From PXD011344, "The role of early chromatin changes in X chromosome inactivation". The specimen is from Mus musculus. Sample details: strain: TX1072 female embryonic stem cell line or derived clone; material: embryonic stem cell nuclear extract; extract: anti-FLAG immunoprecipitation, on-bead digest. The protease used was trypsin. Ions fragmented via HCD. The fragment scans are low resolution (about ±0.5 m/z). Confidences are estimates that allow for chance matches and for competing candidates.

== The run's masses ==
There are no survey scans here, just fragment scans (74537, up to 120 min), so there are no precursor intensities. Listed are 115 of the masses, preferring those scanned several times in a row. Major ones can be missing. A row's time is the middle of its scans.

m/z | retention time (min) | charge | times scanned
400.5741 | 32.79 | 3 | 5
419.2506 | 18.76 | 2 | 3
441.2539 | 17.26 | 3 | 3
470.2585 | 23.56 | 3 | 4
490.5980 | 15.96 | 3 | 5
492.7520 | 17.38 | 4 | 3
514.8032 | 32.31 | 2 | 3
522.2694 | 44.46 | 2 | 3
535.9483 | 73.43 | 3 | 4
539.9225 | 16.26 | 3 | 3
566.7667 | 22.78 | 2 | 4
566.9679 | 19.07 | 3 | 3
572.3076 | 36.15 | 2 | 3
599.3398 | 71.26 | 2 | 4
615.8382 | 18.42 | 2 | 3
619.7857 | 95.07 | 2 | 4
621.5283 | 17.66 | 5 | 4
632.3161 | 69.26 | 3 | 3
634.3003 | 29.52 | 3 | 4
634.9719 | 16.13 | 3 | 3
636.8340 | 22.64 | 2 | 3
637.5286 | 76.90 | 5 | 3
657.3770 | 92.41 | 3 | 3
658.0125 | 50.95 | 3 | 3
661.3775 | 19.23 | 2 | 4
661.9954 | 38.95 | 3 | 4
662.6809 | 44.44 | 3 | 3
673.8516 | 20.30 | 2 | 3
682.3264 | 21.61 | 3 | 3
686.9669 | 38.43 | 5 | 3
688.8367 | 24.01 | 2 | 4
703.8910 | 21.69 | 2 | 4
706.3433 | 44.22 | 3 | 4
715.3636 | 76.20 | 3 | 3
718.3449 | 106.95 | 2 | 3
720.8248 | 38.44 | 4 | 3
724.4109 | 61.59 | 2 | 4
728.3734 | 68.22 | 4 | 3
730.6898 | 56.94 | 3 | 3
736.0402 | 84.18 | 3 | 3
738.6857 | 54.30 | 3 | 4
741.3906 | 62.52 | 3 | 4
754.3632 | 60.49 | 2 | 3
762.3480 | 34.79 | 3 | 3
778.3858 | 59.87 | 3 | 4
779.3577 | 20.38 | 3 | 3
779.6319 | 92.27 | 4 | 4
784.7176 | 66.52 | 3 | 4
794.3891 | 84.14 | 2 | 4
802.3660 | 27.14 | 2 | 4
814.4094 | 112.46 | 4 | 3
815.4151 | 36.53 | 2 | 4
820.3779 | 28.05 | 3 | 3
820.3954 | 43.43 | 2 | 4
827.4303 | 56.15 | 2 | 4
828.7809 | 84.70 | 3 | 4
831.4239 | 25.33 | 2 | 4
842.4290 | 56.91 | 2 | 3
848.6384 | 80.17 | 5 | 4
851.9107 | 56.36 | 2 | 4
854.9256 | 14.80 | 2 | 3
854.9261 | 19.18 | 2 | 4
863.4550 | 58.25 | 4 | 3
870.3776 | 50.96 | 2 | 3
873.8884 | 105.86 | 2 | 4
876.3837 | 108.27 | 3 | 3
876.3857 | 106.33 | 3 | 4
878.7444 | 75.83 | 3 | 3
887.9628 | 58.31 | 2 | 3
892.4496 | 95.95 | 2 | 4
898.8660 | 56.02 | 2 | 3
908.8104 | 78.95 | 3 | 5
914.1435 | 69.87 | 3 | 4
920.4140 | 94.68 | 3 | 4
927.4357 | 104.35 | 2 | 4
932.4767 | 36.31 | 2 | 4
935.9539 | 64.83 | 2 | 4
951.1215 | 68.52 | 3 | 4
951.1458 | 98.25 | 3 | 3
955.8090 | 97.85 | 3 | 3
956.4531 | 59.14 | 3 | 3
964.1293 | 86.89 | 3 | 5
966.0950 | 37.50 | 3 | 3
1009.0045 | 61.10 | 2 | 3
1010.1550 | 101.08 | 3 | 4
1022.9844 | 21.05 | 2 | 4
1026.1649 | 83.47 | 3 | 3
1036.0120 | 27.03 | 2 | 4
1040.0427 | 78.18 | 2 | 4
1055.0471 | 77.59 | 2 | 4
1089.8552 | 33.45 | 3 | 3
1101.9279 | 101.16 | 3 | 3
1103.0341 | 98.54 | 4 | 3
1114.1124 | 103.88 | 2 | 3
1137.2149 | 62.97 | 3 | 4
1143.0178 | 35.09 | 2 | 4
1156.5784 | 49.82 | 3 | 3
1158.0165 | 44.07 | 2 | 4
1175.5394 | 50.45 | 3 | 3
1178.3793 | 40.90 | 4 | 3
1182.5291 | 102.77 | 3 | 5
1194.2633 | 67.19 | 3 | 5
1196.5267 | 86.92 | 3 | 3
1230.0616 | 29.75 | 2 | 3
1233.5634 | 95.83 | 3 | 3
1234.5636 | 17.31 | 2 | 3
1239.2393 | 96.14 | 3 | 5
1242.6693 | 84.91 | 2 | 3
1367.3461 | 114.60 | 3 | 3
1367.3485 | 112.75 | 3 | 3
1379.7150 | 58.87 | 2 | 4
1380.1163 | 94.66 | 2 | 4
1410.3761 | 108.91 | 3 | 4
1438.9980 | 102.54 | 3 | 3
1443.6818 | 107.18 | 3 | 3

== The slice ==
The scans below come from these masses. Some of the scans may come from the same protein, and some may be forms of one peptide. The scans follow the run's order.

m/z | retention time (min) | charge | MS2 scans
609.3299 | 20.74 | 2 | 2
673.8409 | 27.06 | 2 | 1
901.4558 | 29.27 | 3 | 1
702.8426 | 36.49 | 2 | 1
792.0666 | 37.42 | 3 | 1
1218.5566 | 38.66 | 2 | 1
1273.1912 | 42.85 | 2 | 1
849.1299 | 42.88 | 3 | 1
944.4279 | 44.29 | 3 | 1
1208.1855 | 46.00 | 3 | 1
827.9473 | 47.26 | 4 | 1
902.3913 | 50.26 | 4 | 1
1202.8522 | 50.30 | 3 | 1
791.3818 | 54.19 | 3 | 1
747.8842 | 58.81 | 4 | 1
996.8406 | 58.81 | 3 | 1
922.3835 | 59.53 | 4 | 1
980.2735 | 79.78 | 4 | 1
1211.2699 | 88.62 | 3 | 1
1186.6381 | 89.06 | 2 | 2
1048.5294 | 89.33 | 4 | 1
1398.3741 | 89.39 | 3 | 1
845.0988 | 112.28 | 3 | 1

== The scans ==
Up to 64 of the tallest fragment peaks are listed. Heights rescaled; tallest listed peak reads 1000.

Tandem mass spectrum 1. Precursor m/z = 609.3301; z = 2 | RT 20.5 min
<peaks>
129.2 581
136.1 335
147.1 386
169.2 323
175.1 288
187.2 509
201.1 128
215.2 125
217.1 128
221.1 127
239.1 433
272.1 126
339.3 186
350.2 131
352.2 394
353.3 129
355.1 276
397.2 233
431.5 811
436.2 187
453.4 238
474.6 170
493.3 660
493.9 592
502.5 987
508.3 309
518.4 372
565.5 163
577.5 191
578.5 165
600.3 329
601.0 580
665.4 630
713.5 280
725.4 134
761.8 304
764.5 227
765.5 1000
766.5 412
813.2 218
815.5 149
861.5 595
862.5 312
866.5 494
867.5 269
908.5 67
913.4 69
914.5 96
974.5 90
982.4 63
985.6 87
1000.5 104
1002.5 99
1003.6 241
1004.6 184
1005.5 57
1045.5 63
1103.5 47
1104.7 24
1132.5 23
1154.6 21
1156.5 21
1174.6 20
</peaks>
Ranked matches:
- TIHTPSLASYK 99%
From: Sickle tail protein (Skt, A2AQ25)
Fragment annotation:
ion	m/z
y1	147.1
y3	397.2
y7	765.5
y8	866.5
y9	1003.6
y9 2+	502.5
b2	215.2
b3	352.2
b4	453.4
b9	908.5
y1-H2O	129.2
y9-H2O	985.6
a2	187.2
prec-H2O 2+	600.3
Imm-Y	136.1
b3 iso1	353.3
y7 iso1	766.5
y8 iso1	867.5
y9 iso1	1004.6

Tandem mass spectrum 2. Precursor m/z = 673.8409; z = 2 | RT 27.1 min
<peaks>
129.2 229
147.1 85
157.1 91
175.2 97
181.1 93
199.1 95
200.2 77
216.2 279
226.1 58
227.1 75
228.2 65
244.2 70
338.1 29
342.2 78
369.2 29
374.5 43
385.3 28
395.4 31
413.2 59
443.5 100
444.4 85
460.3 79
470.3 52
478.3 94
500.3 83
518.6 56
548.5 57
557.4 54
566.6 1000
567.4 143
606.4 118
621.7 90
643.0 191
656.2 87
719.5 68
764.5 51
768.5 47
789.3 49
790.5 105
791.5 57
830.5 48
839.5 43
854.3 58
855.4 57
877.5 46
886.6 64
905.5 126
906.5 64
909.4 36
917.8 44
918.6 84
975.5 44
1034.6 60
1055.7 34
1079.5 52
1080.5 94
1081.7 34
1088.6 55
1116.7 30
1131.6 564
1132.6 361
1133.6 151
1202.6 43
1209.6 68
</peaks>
Ranked matches:
- SQPEDALKTMAR 99%
From: Sickle tail protein (Skt, A2AQ25)
Fragment annotation:
ion	m/z
y1	175.2
y4	478.3
y5	606.4
y6	719.5
y7	790.5
y8	905.5
y9	1034.6
y10	1131.6
y10 2+	566.6
b2	216.2
y1-H2O	157.1
y4-H2O	460.3
b2-NH3	199.1
y7 iso1	791.5
y8 iso1	906.5
y10 iso1	1132.6

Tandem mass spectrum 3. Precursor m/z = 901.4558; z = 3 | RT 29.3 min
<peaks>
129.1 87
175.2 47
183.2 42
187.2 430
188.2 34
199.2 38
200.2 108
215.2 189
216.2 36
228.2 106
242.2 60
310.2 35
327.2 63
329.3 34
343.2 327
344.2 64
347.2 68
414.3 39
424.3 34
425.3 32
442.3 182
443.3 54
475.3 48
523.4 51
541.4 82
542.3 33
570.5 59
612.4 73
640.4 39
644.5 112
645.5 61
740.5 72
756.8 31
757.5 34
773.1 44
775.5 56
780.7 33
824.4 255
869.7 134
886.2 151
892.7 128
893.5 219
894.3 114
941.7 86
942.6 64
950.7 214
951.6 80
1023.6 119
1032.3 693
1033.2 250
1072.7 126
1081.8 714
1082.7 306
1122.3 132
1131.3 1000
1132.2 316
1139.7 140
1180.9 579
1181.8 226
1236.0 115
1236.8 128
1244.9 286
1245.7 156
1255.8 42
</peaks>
Ranked matches:
- TLQVVVYEEEEEDGTLKQHKEAK 99%
From: Sickle tail protein (Skt, A2AQ25)
Fragment annotation:
ion	m/z
y3	347.2
y4	475.3
y5	612.4
y6	740.5
y9	1082.7
y10	1139.7
y10 2+	570.5
y15 2+	886.2
y16 2+	950.7
y17 2+	1032.3
y18 2+	1081.8
y19 2+	1131.3
y20 2+	1180.9
y21 2+	1244.9
b2	215.2
b3	343.2
b4	442.3
b5	541.4
b6	640.4
y1-H2O	129.1
y2-H2O	200.2
y3-H2O	329.3
y16-H2O 2+	941.7
y18-H2O 2+	1072.7
y19-H2O 2+	1122.3
b4-H2O	424.3
b5-H2O	523.4
a2	187.2
a4	414.3
a7	775.5
b4 iso1	443.3
b5 iso1	542.3

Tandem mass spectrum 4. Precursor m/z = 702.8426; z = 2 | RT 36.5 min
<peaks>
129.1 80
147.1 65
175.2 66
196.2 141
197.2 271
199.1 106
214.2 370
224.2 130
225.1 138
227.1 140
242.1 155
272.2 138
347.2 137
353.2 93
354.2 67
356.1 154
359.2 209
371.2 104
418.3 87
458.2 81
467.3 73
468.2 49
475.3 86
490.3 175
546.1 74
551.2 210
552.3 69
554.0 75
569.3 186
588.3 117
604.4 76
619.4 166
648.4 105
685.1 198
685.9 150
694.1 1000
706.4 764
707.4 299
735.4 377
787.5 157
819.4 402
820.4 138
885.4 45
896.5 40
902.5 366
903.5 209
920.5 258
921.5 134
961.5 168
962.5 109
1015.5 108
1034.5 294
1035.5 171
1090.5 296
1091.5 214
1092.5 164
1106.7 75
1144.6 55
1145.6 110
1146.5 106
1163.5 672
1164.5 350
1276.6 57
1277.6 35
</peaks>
Ranked matches:
- QLENTISEMSPR 99%
From: Sickle tail protein (Skt, A2AQ25)
Fragment annotation:
ion	m/z
y1	175.2
y2	272.2
y3	359.2
y4	490.3
y5	619.4
y6	706.4
y7	819.4
y8	920.5
y9	1034.5
y10	1163.5
y11	1276.6
b2	242.1
b3	371.2
y10-H2O	1145.6
b2-H2O	224.2
b2-NH3	225.1
b3-H2O	353.2
b4-H2O	467.3
b5-NH3	569.3
a2	214.2
prec-H2O 2+	694.1
y6 iso1	707.4
y7 iso1	820.4
y8 iso1	921.5
y9 iso1	1035.5
y10 iso1	1164.5
y11 iso1	1277.6

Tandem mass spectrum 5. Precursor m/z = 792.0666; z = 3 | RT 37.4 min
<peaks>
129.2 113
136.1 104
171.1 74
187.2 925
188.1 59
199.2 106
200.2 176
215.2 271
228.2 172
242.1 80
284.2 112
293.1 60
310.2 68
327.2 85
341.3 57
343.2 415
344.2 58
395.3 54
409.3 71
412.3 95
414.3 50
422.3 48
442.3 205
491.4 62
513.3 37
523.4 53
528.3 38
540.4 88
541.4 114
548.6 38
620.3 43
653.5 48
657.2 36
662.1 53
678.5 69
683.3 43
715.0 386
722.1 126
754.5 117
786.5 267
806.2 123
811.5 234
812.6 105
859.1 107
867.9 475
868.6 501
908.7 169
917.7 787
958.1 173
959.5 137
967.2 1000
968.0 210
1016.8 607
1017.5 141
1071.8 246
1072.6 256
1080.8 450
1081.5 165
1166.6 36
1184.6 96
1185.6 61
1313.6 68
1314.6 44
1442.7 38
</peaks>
Compared with scan 3, this peptide measures about 328.17 Da lighter. The peaks in common include that scan's b2, b3, b4 and b5. Shifted by that mass, divided by the ion's charge: scan 3's y5 to 284.2 (y2 here), y6 to 412.3 (y3 here), y9 to 754.5 (y6 here), y10 to 811.5 (y7 here), y15 2+ to 722.1 (y12 2+ here).
Ranked matches:
- TLQVVVYEEEEEDGTLKQHK 99%
From: Sickle tail protein (Skt, A2AQ25)
Fragment annotation:
ion	m/z
y2	284.2
y3	412.3
y4	540.4
y5	653.5
y5 2+	327.2
y6	754.5
y7	811.5
y9 2+	528.3
y10	1184.6
y11	1313.6
y11 2+	657.2
y12	1442.7
y12 2+	722.1
y14 2+	867.9
y15 2+	917.7
y16 2+	967.2
y17 2+	1016.8
y18 2+	1080.8
b2	215.2
b3	343.2
b4	442.3
b5	541.4
y1-H2O	129.2
y3-NH3	395.3
y10-H2O	1166.6
y14-H2O 2+	859.1
y16-H2O 2+	958.1
y18-H2O 2+	1071.8
y18-H2O 3+	715.0
a2	187.2
a4	414.3
a5	513.3
Imm-Y	136.1
y7 iso1	812.6
y10 iso1	1185.6
y11 iso1	1314.6

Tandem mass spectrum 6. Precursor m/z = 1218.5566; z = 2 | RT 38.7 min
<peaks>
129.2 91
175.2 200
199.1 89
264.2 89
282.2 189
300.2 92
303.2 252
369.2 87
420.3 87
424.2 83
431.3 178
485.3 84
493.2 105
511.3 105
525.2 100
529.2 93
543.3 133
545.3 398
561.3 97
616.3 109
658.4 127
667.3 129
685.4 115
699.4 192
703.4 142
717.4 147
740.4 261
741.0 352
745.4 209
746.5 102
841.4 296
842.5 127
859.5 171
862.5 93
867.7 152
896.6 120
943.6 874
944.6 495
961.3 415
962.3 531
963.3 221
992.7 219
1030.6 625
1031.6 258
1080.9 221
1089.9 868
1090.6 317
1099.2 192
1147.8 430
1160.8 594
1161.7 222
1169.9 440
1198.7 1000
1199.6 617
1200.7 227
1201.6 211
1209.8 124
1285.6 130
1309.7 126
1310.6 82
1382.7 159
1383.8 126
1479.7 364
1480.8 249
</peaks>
Ranked matches:
- AAPTTSSSSS(ph)PPSPASPTSLNQGAR 75%
- AAPTTSSSS(ph)SPPSPASPTSLNQGAR 15%
- AAPTTSSS(ph)SSPPSPASPTSLNQGAR 5%
From: Sickle tail protein (Skt, A2AQ25)
Fragment annotation under the best match:
ion	m/z
y1	175.2
y3	303.2
y4	431.3
y5	545.3
y6	658.4
y7	745.4
y9	943.6
y10	1030.6
y12	1198.7
y13	1285.6
y14	1382.7
y15	1479.7
y15 2+	740.4
y22 2+	1099.2
y23 2+	1147.8
b6	529.2
b7	616.3
b8	703.4
b5-H2O	424.2
b6-H2O	511.3
b8-H2O	685.4
b10-H3PO4	859.5
prec-H3PO4 2+	1169.9
prec-H2O 2+	1209.8
y7 iso1	746.5
y9 iso1	944.6
y10 iso1	1031.6
y12 iso1	1199.6
y14 iso1	1383.8
y15 iso1	1480.8

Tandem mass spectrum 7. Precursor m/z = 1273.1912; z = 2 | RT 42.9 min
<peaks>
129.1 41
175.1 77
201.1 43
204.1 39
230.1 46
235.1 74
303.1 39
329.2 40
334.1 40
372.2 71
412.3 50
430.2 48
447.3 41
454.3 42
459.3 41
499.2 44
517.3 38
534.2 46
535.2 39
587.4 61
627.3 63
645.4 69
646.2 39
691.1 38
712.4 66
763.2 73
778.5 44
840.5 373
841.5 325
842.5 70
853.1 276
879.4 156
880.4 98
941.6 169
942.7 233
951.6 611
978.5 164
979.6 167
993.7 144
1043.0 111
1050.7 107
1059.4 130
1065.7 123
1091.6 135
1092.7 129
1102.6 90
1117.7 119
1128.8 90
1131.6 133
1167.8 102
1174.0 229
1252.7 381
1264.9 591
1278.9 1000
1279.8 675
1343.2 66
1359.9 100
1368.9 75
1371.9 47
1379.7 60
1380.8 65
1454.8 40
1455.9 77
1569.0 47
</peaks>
Ranked matches:
- AETQSQPHVLSAELLTPGVQGVRK 98%
From: Sickle tail protein (Skt, A2AQ25)
Fragment annotation:
ion	m/z
y2	303.1
y4	459.3
y5	587.4
y8	840.5
y9	941.6
y11	1167.8
y14	1454.8
b2	201.1
b4	430.2
b5	517.3
b6	645.4
b8	879.4
b9	978.5
b10	1091.6
y1-H2O	129.1
b4-H2O	412.3
b5-H2O	499.2
b6-H2O	627.3
b8 iso1	880.4

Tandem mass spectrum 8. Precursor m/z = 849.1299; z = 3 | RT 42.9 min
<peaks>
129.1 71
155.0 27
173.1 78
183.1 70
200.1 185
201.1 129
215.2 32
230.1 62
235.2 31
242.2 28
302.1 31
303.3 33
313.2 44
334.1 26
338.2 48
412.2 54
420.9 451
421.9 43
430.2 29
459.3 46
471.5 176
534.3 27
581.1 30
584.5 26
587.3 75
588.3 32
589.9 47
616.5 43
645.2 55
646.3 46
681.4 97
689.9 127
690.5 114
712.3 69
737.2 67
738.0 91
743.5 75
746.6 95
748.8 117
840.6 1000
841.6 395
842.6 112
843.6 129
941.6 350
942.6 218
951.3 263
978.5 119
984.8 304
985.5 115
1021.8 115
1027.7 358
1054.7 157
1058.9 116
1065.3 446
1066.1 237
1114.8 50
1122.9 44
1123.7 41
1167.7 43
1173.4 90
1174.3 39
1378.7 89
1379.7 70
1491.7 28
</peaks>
The same neutral mass as scan 7, in a different charge state and at about the same time. The peaks in common include that scan's b6, b9, y2, y4, y5, y8, y9 and y11.
Ranked matches:
- AETQSQPHVLSAELLTPGVQGVRK 99%
From: Sickle tail protein (Skt, A2AQ25)
Fragment annotation:
ion	m/z
y2	303.3
y4	459.3
y5	587.3
y7	743.5
y8	840.6
y8 2+	420.9
y9	941.6
y9 2+	471.5
y10	1054.7
y11	1167.7
y11 2+	584.5
y18 2+	951.3
y20 2+	1058.9
y21 2+	1122.9
y21 3+	748.8
y22 2+	1173.4
b3	302.1
b4	430.2
b6	645.2
b9	978.5
b11 2+	589.9
b13	1378.7
b13 2+	689.9
b14	1491.7
b14 2+	746.6
y1-H2O	129.1
b2-H2O	183.1
b4-H2O	412.2
b12-H2O 2+	616.5
a2	173.1
prec-H2O 3+	843.6
y5 iso1	588.3
y8 iso1	841.6
y9 iso1	942.6
b13 iso1	1379.7

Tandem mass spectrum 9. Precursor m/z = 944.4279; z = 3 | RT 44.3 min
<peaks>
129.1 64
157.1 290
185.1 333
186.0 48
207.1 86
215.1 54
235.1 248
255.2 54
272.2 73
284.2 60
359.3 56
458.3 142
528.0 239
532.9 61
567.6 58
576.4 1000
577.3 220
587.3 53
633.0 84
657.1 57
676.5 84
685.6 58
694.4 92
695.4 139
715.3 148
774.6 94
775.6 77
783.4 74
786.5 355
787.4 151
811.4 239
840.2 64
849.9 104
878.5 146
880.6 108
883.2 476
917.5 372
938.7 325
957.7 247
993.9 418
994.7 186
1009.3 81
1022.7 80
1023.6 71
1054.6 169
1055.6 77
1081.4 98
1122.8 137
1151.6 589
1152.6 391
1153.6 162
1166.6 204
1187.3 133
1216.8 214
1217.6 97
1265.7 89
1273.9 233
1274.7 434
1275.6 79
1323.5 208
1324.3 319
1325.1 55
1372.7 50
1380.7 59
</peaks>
Ranked matches:
- ALVDTSCSSNRDCGASLPHMAQEVSPR 90%
From: Sickle tail protein (Skt, A2AQ25)
Fragment annotation:
ion	m/z
y2	272.2
y3	359.3
y4	458.3
y6	715.3
y7	786.5
y8	917.5
y9	1054.6
y9 2+	528.0
y10	1151.6
y10 2+	576.4
y11 2+	633.0
y12 2+	676.5
y22 2+	1166.6
y24 2+	1274.7
y25 2+	1324.3
y25 3+	883.2
y26 2+	1380.7
b2	185.1
b3	284.2
y2-NH3	255.2
y24-H2O 2+	1265.7
y1-H2O or a2	157.1
y21 2+ or b22 2+	1122.8
prec-H2O 3+	938.7
y7 iso1	787.4
y9 iso1	1055.6
y10 iso1	1152.6

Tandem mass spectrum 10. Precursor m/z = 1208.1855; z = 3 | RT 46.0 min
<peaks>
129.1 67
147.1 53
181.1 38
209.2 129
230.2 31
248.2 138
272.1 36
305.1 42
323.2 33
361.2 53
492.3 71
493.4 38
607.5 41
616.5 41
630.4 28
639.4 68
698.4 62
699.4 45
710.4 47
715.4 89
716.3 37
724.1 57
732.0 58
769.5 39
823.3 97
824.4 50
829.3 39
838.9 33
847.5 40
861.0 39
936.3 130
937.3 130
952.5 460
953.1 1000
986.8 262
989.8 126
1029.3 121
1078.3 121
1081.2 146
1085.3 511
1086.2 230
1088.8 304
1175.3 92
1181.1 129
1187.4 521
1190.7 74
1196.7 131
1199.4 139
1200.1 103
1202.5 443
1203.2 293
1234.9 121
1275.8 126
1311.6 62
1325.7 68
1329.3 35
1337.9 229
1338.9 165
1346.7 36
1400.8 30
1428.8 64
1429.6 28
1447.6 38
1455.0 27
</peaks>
Ranked matches:
- HANM(ox)NMNEDGESTPSSPSEEHTATDNIAFMITK 55%
- HANMNM(ox)NEDGESTPSSPSEEHTATDNIAFMITK 45%
From: Sickle tail protein (Skt, A2AQ25)
Fragment annotation under the best match:
ion	m/z
y1	147.1
y2	248.2
y3	361.2
y4	492.3
y5	639.4
y6	710.4
y7	823.3
y8	937.3
y12	1325.7
y13 2+	732.0
y15 2+	861.0
y17 2+	953.1
y20 2+	1088.8
y24 2+	1275.8
y27 2+	1455.0
b2	209.2
b3	323.2
b6	715.4
b7	829.3
b12	1346.7
b13	1447.6
b20 2+	1081.2
b22 2+	1200.1
b26 2+	1400.8
y1-H2O	129.1
y2-H2O	230.2
b3-H2O	305.1
b13-H2O	1429.6
prec-H2O 3+	1202.5
b6 iso1	716.3
y7 iso1	824.4

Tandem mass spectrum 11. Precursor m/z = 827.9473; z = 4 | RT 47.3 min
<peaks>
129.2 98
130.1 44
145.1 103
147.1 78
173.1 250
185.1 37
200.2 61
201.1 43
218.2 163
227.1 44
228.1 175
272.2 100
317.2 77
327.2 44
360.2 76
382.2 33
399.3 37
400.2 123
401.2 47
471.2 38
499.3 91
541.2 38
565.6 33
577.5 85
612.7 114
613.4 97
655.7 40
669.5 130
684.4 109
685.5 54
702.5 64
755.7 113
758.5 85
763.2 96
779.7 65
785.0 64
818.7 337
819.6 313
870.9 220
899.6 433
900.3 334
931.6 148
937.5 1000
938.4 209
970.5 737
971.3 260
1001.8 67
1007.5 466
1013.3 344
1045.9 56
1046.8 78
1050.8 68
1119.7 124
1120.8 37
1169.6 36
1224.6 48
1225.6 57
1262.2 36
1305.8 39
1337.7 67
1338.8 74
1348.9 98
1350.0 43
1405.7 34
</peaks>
Ranked matches:
- TAVQVLSSGEVHDIVSQKGQ(deam)DVQTVNIDGRK 25%
- TAVQVLSSGEVHDIVSQKGQDVQ(deam)TVNIDGRK 25%
- TAVQVLSSGEVHDIVSQ(deam)KGQDVQTVNIDGRK 25%
- TAVQVLSSGEVHDIVSQKGQDVQTVNIDGRK via the M+1 peak 15%
From: Sickle tail protein (Skt, A2AQ25)
Fragment annotation under the best match:
ion	m/z
y1	147.1
y3	360.2
y6	702.5
y10 2+	565.6
y20 2+	1119.7
y23 2+	1262.2
y24 3+	870.9
y25 3+	900.3
y26 2+	1405.7
y27 3+	970.5
y28 3+	1013.3
b2	173.1
b3	272.2
b4	400.2
b5	499.3
y1-H2O	129.2
y6-H2O	684.4
y22-H2O 2+	1224.6
b4-H2O	382.2
a2	145.1
a8	758.5
b4 iso1	401.2

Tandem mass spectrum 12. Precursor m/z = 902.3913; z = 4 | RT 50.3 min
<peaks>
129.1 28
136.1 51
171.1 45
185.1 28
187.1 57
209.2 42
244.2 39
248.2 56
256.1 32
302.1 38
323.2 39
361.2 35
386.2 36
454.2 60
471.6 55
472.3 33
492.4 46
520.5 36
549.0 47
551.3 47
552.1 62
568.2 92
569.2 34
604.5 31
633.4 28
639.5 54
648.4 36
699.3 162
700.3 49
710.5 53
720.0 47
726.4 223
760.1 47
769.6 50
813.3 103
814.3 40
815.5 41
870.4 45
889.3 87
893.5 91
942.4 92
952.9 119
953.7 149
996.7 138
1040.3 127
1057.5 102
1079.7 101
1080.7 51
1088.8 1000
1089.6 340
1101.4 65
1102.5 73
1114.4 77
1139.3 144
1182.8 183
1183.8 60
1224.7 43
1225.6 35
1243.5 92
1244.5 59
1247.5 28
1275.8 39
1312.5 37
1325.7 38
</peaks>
Ranked matches:
- HANMNMNEDGESTPSSPSEEHTATDNIAFMITK 99%
From: Sickle tail protein (Skt, A2AQ25)
Fragment annotation:
ion	m/z
y2	248.2
y3	361.2
y4	492.4
y5	639.5
y6	710.5
y11	1224.7
y12	1325.7
y17 2+	952.9
y18 2+	996.7
y19 2+	1040.3
y20 2+	1088.8
y20 3+	726.4
y21 2+	1139.3
y22 2+	1182.8
y24 2+	1275.8
y25 3+	889.3
b2	209.2
b3	323.2
b4	454.2
b5	568.2
b6	699.3
b7	813.3
b8	942.4
b9	1057.5
b10	1114.4
b11	1243.5
y1-H2O	129.1
y20-H2O 2+	1079.7
b5-NH3	551.3
b12-H2O	1312.5
b5 iso1	569.2
b6 iso1	700.3
b7 iso1	814.3
y11 iso1	1225.6
b11 iso1	1244.5

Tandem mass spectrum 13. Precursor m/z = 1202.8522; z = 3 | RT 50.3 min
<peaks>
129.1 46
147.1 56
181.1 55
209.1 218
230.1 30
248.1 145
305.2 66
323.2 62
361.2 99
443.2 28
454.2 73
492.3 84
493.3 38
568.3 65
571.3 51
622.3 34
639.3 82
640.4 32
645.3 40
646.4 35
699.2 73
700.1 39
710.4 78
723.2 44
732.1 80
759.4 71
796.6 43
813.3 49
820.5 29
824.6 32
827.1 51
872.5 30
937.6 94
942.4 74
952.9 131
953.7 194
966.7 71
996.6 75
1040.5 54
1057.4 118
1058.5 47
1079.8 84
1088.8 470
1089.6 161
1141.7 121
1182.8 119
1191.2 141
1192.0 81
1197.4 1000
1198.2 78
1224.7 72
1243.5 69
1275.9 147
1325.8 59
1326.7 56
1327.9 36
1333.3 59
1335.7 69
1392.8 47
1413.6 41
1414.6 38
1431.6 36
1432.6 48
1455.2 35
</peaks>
Same neutral mass as scan 12, at another charge and at about the same time. Shared peaks include scan 12's y6, y11, y12, y17 2+, y18 2+, y20 2+, y22 2+ and y24 2+.
Ranked matches:
- HANMNMNEDGESTPSSPSEEHTATDNIAFMITK 99%
From: Sickle tail protein (Skt, A2AQ25)
Fragment annotation:
ion	m/z
y1	147.1
y2	248.1
y3	361.2
y4	492.3
y5	639.3
y6	710.4
y8	937.6
y11	1224.7
y12	1325.8
y13 2+	732.1
y14 2+	796.6
y17 2+	952.9
y18 2+	996.6
y20 2+	1088.8
y22 2+	1182.8
y24 2+	1275.9
y25 2+	1333.3
b2	209.1
b3	323.2
b4	454.2
b5	568.3
b6	699.2
b7	813.3
b8	942.4
b9	1057.4
b11	1243.5
b13	1431.6
b21 2+	1141.7
b25 2+	1335.7
y1-H2O	129.1
y2-H2O	230.1
y20-H2O 2+	1079.8
b3-H2O	305.2
b13-H2O	1413.6
y4 iso1	493.3
y5 iso1	640.4
b6 iso1	700.1
b9 iso1	1058.5
y12 iso1	1326.7

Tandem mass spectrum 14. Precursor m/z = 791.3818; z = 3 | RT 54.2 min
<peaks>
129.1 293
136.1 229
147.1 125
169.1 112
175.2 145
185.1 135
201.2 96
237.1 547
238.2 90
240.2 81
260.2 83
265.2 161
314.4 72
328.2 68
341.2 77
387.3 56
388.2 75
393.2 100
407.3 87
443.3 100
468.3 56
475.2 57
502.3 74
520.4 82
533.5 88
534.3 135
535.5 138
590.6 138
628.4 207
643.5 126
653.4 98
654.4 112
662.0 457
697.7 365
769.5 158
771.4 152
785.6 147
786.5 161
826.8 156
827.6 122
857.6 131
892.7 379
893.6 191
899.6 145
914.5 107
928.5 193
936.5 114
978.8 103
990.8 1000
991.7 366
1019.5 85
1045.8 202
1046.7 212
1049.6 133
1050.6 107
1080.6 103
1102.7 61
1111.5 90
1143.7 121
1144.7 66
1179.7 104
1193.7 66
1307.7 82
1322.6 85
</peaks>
Ranked matches:
- TYQPVMDTEEESAEKVQFLK 99%
From: Centrosomal protein of 162 kDa (Cep162, Q6ZQ06)
Fragment annotation:
ion	m/z
y1	147.1
y2	260.2
y3	407.3
y4	535.5
y9	1049.6
y11	1307.7
y11 2+	654.4
y13 2+	769.5
y14 2+	826.8
y15 2+	892.7
y16 3+	628.4
y17 2+	990.8
b2	265.2
b3	393.2
b8	936.5
b11 2+	662.0
y1-H2O	129.1
b11-H2O 2+	653.4
a2	237.1
prec-H2O 3+	785.6
Imm-Y	136.1
y9 iso1	1050.6

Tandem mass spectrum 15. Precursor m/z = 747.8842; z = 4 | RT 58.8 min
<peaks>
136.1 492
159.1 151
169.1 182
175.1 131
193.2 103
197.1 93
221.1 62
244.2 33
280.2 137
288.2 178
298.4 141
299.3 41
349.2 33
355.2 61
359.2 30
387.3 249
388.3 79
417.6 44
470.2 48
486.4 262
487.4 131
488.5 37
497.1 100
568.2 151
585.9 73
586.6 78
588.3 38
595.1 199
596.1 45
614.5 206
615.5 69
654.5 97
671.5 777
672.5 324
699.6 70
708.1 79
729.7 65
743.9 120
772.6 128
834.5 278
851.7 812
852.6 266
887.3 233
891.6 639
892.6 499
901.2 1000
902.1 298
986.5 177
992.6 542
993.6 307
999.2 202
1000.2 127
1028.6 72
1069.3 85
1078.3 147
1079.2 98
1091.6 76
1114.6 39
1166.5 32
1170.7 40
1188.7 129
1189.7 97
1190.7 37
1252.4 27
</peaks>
Ranked matches:
- SAEFSIHDVKTQDQDVPVTGYGQVVLR 99%
From: Sickle tail protein (Skt, A2AQ25)
Fragment annotation:
ion	m/z
y1	175.1
y2	288.2
y3	387.3
y4	486.4
y5	614.5
y6	671.5
y7	834.5
y8	891.6
y9	992.6
y9 2+	497.1
y10	1091.6
y11	1188.7
b2	159.1
b9	986.5
b10	1114.6
b15 2+	851.7
b15 3+	568.2
b18 2+	999.2
b20 2+	1078.3
b23 2+	1252.4
y6-NH3	654.5
y11-H2O	1170.7
b20-H2O 2+	1069.3
y11 2+ or b16-H2O 3+	595.1
b16 2+ or y24 3+	901.2
Imm-Y	136.1
y3 iso1	388.3
y5 iso1	615.5
y6 iso1	672.5
y9 iso1	993.6
y11 iso1	1189.7

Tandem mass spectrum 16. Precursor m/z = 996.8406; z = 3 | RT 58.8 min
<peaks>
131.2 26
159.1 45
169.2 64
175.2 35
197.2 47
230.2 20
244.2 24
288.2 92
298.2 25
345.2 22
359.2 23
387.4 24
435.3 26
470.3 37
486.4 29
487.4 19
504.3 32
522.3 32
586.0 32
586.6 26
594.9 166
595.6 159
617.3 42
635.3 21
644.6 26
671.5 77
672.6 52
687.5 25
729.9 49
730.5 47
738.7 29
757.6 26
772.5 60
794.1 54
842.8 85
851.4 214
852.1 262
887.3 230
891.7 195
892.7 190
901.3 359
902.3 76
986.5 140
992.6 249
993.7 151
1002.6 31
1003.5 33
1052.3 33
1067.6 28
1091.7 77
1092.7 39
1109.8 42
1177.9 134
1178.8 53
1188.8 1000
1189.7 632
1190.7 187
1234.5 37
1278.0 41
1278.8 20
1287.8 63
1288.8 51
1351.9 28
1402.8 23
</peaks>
Same neutral mass as scan 15, at another charge and at about the same time. Recurring here: scan 15's y1, y3, y4, y6, y8, y9, y10 and y11.
Ranked matches:
- SAEFSIHDVKTQDQDVPVTGYGQVVLR 99%
From: Sickle tail protein (Skt, A2AQ25)
Fragment annotation:
ion	m/z
y1	175.2
y3	387.4
y4	486.4
y6	671.5
y8	891.7
y9	992.6
y10	1091.7
y11	1188.8
y11 2+	594.9
y12	1287.8
y12 2+	644.6
y13	1402.8
y21 2+	1177.9
y22 2+	1234.5
y23 2+	1278.0
b2	159.1
b4	435.3
b5	522.3
b6	635.3
b7	772.5
b9	986.5
b13 2+	729.9
b14 2+	794.1
b15 2+	851.4
b5-H2O	504.3
b6-H2O	617.3
a2	131.2
b3 or y2	288.2
b15-H2O 2+ or b15-NH3 2+	842.8
y16 2+ or b8	887.3
y9 iso1	993.7
y10 iso1	1092.7
y11 iso1	1189.7
y12 iso1	1288.8

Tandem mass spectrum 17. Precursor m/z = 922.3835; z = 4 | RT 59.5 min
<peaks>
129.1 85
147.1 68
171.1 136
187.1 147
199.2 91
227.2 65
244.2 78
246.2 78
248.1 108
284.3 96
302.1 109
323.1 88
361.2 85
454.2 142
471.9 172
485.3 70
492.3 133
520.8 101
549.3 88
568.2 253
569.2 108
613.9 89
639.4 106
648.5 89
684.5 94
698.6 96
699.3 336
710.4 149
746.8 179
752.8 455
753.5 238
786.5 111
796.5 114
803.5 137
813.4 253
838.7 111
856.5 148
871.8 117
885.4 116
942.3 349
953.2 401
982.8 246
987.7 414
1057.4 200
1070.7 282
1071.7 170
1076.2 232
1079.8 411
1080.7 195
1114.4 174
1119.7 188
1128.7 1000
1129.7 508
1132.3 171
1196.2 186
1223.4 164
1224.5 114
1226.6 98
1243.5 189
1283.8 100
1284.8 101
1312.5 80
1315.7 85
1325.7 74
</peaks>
Compared with scan 12, this peptide measures about 79.97 Da heavier. The peaks in common include scan 12's b11, y2, y3, y4, y5, y6, y12 and y17 2+. Shifted by that mass, divided by the ion's charge: scan 12's y20 2+ to 1128.7, y20 3+ to 752.8, y24 2+ to 1315.7.
Ranked matches:
- HANMNMNEDGESTPSS(ph)PSEEHTATDNIAFMITK 85%
- HANMNMNEDGESTPS(ph)SPSEEHTATDNIAFMITK 5%
From: Sickle tail protein (Skt, A2AQ25)
Fragment annotation under the best match:
ion	m/z
y1	147.1
y2	248.1
y3	361.2
y4	492.3
y5	639.4
y6	710.4
y12	1325.7
y14 2+	796.5
y17 2+	953.2
y20 2+	1128.7
y20 3+	752.8
y21 3+	786.5
y24 2+	1315.7
b3	323.1
b4	454.2
b5	568.2
b6	699.3
b7	813.4
b8	942.3
b8 2+	471.9
b9	1057.4
b10	1114.4
b11	1243.5
y1-H2O	129.1
y18-H3PO4 2+	987.7
b12-H2O	1312.5
y19 2+ or y20-H3PO4 2+	1079.8
b5 iso1	569.2

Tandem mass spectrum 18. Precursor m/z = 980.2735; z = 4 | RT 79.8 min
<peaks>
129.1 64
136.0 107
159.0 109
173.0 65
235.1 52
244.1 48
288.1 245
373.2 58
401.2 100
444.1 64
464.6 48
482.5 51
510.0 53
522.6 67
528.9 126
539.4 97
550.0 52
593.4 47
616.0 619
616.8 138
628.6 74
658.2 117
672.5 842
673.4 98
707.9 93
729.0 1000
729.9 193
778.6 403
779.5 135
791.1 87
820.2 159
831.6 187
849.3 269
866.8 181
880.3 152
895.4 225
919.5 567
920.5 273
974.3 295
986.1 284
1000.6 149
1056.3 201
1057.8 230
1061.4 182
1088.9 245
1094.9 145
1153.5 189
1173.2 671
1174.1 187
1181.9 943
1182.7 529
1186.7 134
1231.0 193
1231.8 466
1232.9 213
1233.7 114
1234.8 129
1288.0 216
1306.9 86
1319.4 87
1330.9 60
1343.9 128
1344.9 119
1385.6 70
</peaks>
Ranked matches: unassigned

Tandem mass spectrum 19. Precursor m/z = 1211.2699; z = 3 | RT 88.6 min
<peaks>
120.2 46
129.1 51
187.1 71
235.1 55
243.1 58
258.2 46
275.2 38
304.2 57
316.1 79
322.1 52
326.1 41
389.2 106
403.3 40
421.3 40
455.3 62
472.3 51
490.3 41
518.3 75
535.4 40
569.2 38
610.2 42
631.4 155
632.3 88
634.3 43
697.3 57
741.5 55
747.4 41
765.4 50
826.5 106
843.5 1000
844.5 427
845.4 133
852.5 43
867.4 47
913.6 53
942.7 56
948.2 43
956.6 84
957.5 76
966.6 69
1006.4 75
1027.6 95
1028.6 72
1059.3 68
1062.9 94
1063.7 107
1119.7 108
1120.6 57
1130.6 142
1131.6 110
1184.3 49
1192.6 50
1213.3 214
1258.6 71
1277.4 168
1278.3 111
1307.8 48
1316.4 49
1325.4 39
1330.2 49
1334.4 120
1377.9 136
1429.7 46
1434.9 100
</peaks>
Ranked matches:
- VSFSSSGLNSLEGEINKGPNVSGLQCAIPDLENQK 99%
From: Sickle tail protein (Skt, A2AQ25)
Fragment annotation:
ion	m/z
y2	275.2
y3	389.2
y4	518.3
y5	631.4
y7	843.5
y8	956.6
y9	1027.6
y10	1130.6
y11	1258.6
y17 2+	913.6
y20 2+	1062.9
y21 2+	1119.7
y22 2+	1184.3
y24 2+	1277.4
b2	187.1
b4	421.3
b8	765.4
b10	966.6
b21 2+	1059.3
y1-H2O	129.1
y2-NH3	258.2
y7-NH3	826.5
b4-H2O	403.3
b5-H2O	490.3
b7-H2O	634.3
b8-H2O	747.4
Imm-F	120.2
y7 iso1	844.5
y9 iso1	1028.6
y10 iso1	1131.6

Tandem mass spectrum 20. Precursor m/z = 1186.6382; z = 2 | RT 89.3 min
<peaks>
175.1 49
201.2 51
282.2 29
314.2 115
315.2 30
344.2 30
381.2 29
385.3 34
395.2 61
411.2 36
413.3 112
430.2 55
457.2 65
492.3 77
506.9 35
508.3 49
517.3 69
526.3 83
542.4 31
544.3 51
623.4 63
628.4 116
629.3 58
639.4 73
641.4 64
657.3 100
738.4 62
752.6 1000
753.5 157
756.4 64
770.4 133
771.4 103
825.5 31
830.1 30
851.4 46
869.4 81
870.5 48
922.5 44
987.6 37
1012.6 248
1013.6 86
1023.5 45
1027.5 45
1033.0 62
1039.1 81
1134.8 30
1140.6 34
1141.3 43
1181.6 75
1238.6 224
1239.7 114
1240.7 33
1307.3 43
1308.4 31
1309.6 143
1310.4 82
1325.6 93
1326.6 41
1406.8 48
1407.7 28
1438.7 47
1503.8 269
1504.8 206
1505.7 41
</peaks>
Ranked matches:
- SLLVLDEVPPAPEPPTSISPASR 99%
From: Sickle tail protein (Skt, A2AQ25)
Fragment annotation:
ion	m/z
y1	175.1
y4	430.2
y5	517.3
y10	1012.6
y12	1238.6
y13	1309.6
y14	1406.8
y15	1503.8
y15 2+	752.6
b2	201.2
b3	314.2
b4	413.3
b5	526.3
b6	641.4
b7	770.4
b8	869.4
b4-H2O	395.2
b5-H2O	508.3
b6-H2O	623.4
b8-H2O	851.4
a4	385.3
b8 iso1	870.5
y10 iso1	1013.6
y12 iso1	1239.7
y13 iso1	1310.4
y14 iso1	1407.7
y15 iso1	1504.8

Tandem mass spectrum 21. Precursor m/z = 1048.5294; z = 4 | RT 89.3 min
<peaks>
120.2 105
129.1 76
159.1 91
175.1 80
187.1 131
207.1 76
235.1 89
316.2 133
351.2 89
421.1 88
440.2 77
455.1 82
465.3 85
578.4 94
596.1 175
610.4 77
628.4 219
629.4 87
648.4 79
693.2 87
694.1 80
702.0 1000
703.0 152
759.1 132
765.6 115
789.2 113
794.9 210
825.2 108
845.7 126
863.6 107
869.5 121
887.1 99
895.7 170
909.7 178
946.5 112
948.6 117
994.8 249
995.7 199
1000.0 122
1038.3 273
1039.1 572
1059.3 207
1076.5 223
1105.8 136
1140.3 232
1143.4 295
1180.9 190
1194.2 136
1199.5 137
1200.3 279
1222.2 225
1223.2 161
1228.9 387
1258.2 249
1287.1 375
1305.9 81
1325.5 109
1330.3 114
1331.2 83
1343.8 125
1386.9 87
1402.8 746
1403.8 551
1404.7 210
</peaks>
Against scan 19, the neutral mass is about 559.30 Da heavier. The peaks in common include that scan's b2, b4 and b21 2+. Shifted by that mass: that scan's y3 to 948.6 (y8 here), y7 to 1402.8 (y12 here).
Ranked matches:
- VSFSSSGLNSLEGEINKGPNVSGLQCAIPDLENQKLNFGK 99%
From: Sickle tail protein (Skt, A2AQ25)
Fragment annotation:
ion	m/z
y3	351.2
y4	465.3
y5	578.4
y8	948.6
y11	1305.9
y12	1402.8
y12 2+	702.0
y15 2+	845.7
y16 2+	909.7
y33 3+	1180.9
y35 3+	1228.9
y37 3+	1287.1
b2	187.1
b4	421.1
b9 2+	440.2
b21 2+	1059.3
y1-H2O	129.1
b3-H2O	316.2
a2	159.1
y19 2+ or y29 3+	1038.3
Imm-F	120.2
y12 iso1	1403.8

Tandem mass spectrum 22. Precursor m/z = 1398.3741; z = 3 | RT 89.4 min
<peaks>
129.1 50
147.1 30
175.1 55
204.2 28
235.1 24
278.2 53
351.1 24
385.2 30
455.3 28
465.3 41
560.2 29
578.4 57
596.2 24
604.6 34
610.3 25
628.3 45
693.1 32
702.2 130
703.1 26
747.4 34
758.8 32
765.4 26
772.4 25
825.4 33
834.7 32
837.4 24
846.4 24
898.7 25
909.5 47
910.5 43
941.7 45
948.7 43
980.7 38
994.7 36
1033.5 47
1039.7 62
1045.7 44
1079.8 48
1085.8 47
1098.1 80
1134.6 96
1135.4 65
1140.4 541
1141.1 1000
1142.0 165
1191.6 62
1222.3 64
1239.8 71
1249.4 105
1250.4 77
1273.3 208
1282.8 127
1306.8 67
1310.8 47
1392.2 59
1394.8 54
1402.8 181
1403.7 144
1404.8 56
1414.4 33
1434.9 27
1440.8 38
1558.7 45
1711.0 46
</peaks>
Ranked matches:
- VSFSSSGLNSLEGEINKGPNVSGLQCAIPDLENQKLNFGK via the M+2 peak 45%
- VSFSSSGLNSLEGEINKGPNVSGLQCAIPDLEN(deam)QKLNFGK via the M+1 peak 35%
- VSFSSSGLNSLEGEINKGPN(deam)VSGLQCAIPDLENQKLNFGK via the M+1 peak 5%
From: Sickle tail protein (Skt, A2AQ25)
Fragment annotation under the best match:
ion	m/z
y1	147.1
y2	204.2
y3	351.1
y4	465.3
y5	578.4
y7	834.7
y12	1402.8
y12 2+	702.2
y16 2+	909.5
y18 2+	994.7
b8	765.4
b14	1394.8
y1-H2O	129.1
b8-H2O	747.4
b12-NH3	1191.6
b29-H2O 2+	1434.9
y12 iso1	1403.7

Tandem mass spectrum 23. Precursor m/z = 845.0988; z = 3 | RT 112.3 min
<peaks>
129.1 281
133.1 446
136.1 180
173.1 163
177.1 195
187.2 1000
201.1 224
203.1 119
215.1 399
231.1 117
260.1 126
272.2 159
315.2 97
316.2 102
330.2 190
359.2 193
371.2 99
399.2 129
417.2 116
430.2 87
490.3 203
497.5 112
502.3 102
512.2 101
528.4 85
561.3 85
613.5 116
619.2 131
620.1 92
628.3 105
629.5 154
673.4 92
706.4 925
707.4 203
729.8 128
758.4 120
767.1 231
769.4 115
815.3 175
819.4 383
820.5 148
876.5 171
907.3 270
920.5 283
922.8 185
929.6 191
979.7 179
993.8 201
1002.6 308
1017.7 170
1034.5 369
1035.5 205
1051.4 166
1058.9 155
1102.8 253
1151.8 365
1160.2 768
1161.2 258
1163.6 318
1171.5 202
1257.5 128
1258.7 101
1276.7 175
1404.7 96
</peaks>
Against scan 4, the neutral mass is about 1128.60 Da heavier. Shared peaks include scan 4's y4, y5, y6, y7, y8, y9, y10 and y11.
Ranked matches:
- TLDSLEQTIKQLENTISEMSPR 99%
From: Sickle tail protein (Skt, A2AQ25)
Fragment annotation:
ion	m/z
y2	272.2
y3	359.2
y4	490.3
y5	619.2
y6	706.4
y7	819.4
y8	920.5
y9	1034.5
y10	1163.6
y11	1276.7
y12	1404.7
y13 2+	767.1
y17 2+	1002.6
y19 2+	1102.8
y20 2+	1160.2
b2	215.1
b3	330.2
b4	417.2
b11 2+	629.5
b4-H2O	399.2
b7-H2O	769.4
a2	187.2
a5	502.3
y6 iso1	707.4
y7 iso1	820.5
y9 iso1	1035.5

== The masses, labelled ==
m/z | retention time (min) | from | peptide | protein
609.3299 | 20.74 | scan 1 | TIHTPSLASYK | Skt
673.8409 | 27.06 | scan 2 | SQPEDALKTMAR | Skt
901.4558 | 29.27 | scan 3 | TLQVVVYEEEEEDGTLKQHKEAK | Skt
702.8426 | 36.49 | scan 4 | QLENTISEMSPR | Skt
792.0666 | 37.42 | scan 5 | TLQVVVYEEEEEDGTLKQHK | Skt
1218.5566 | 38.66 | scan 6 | AAPTTSSSSS(ph)PPSPASPTSLNQGAR (site uncertain) | Skt
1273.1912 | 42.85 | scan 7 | AETQSQPHVLSAELLTPGVQGVRK | Skt
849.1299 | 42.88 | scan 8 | AETQSQPHVLSAELLTPGVQGVRK | Skt
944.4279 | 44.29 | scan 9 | ALVDTSCSSNRDCGASLPHMAQEVSPR | Skt
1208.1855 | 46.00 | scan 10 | HANM(ox)NMNEDGESTPSSPSEEHTATDNIAFMITK (site uncertain) | Skt
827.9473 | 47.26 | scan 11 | TAVQVLSSGEVHDIVSQKGQ(deam)DVQTVNIDGRK (uncertain) | Skt
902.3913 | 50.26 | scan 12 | HANMNMNEDGESTPSSPSEEHTATDNIAFMITK | Skt
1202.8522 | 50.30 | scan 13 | HANMNMNEDGESTPSSPSEEHTATDNIAFMITK | Skt
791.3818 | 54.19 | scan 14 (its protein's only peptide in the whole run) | TYQPVMDTEEESAEKVQFLK | Cep162 (rests on one peptide)
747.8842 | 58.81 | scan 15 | SAEFSIHDVKTQDQDVPVTGYGQVVLR | Skt
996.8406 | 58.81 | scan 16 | SAEFSIHDVKTQDQDVPVTGYGQVVLR | Skt
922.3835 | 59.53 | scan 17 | HANMNMNEDGESTPSS(ph)PSEEHTATDNIAFMITK (site uncertain) | Skt
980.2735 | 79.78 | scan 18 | unknown | -
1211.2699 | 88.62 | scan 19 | VSFSSSGLNSLEGEINKGPNVSGLQCAIPDLENQK | Skt
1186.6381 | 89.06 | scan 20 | SLLVLDEVPPAPEPPTSISPASR | Skt
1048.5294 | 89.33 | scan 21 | VSFSSSGLNSLEGEINKGPNVSGLQCAIPDLENQKLNFGK | Skt
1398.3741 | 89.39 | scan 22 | VSFSSSGLNSLEGEINKGPNVSGLQCAIPDLENQKLNFGK via the M+2 peak (uncertain) | Skt
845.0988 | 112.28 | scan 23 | TLDSLEQTIKQLENTISEMSPR | Skt

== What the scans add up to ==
- Scans 1, 2, 3, 4, 5, 6, 7, 8, 9, 10, 11, 12, 13, 15, 16, 17, 19, 20, 21, 22 and 23: 15 peptides of Sickle tail protein (Skt, A2AQ25). These scans cover residues 1268-1307, 1330-1356, 1362-1425, 1520-1543, 1601-1623, 1630-1641, 1667-1738, 1890-1914 and 1918-1928 of its 1946 residues.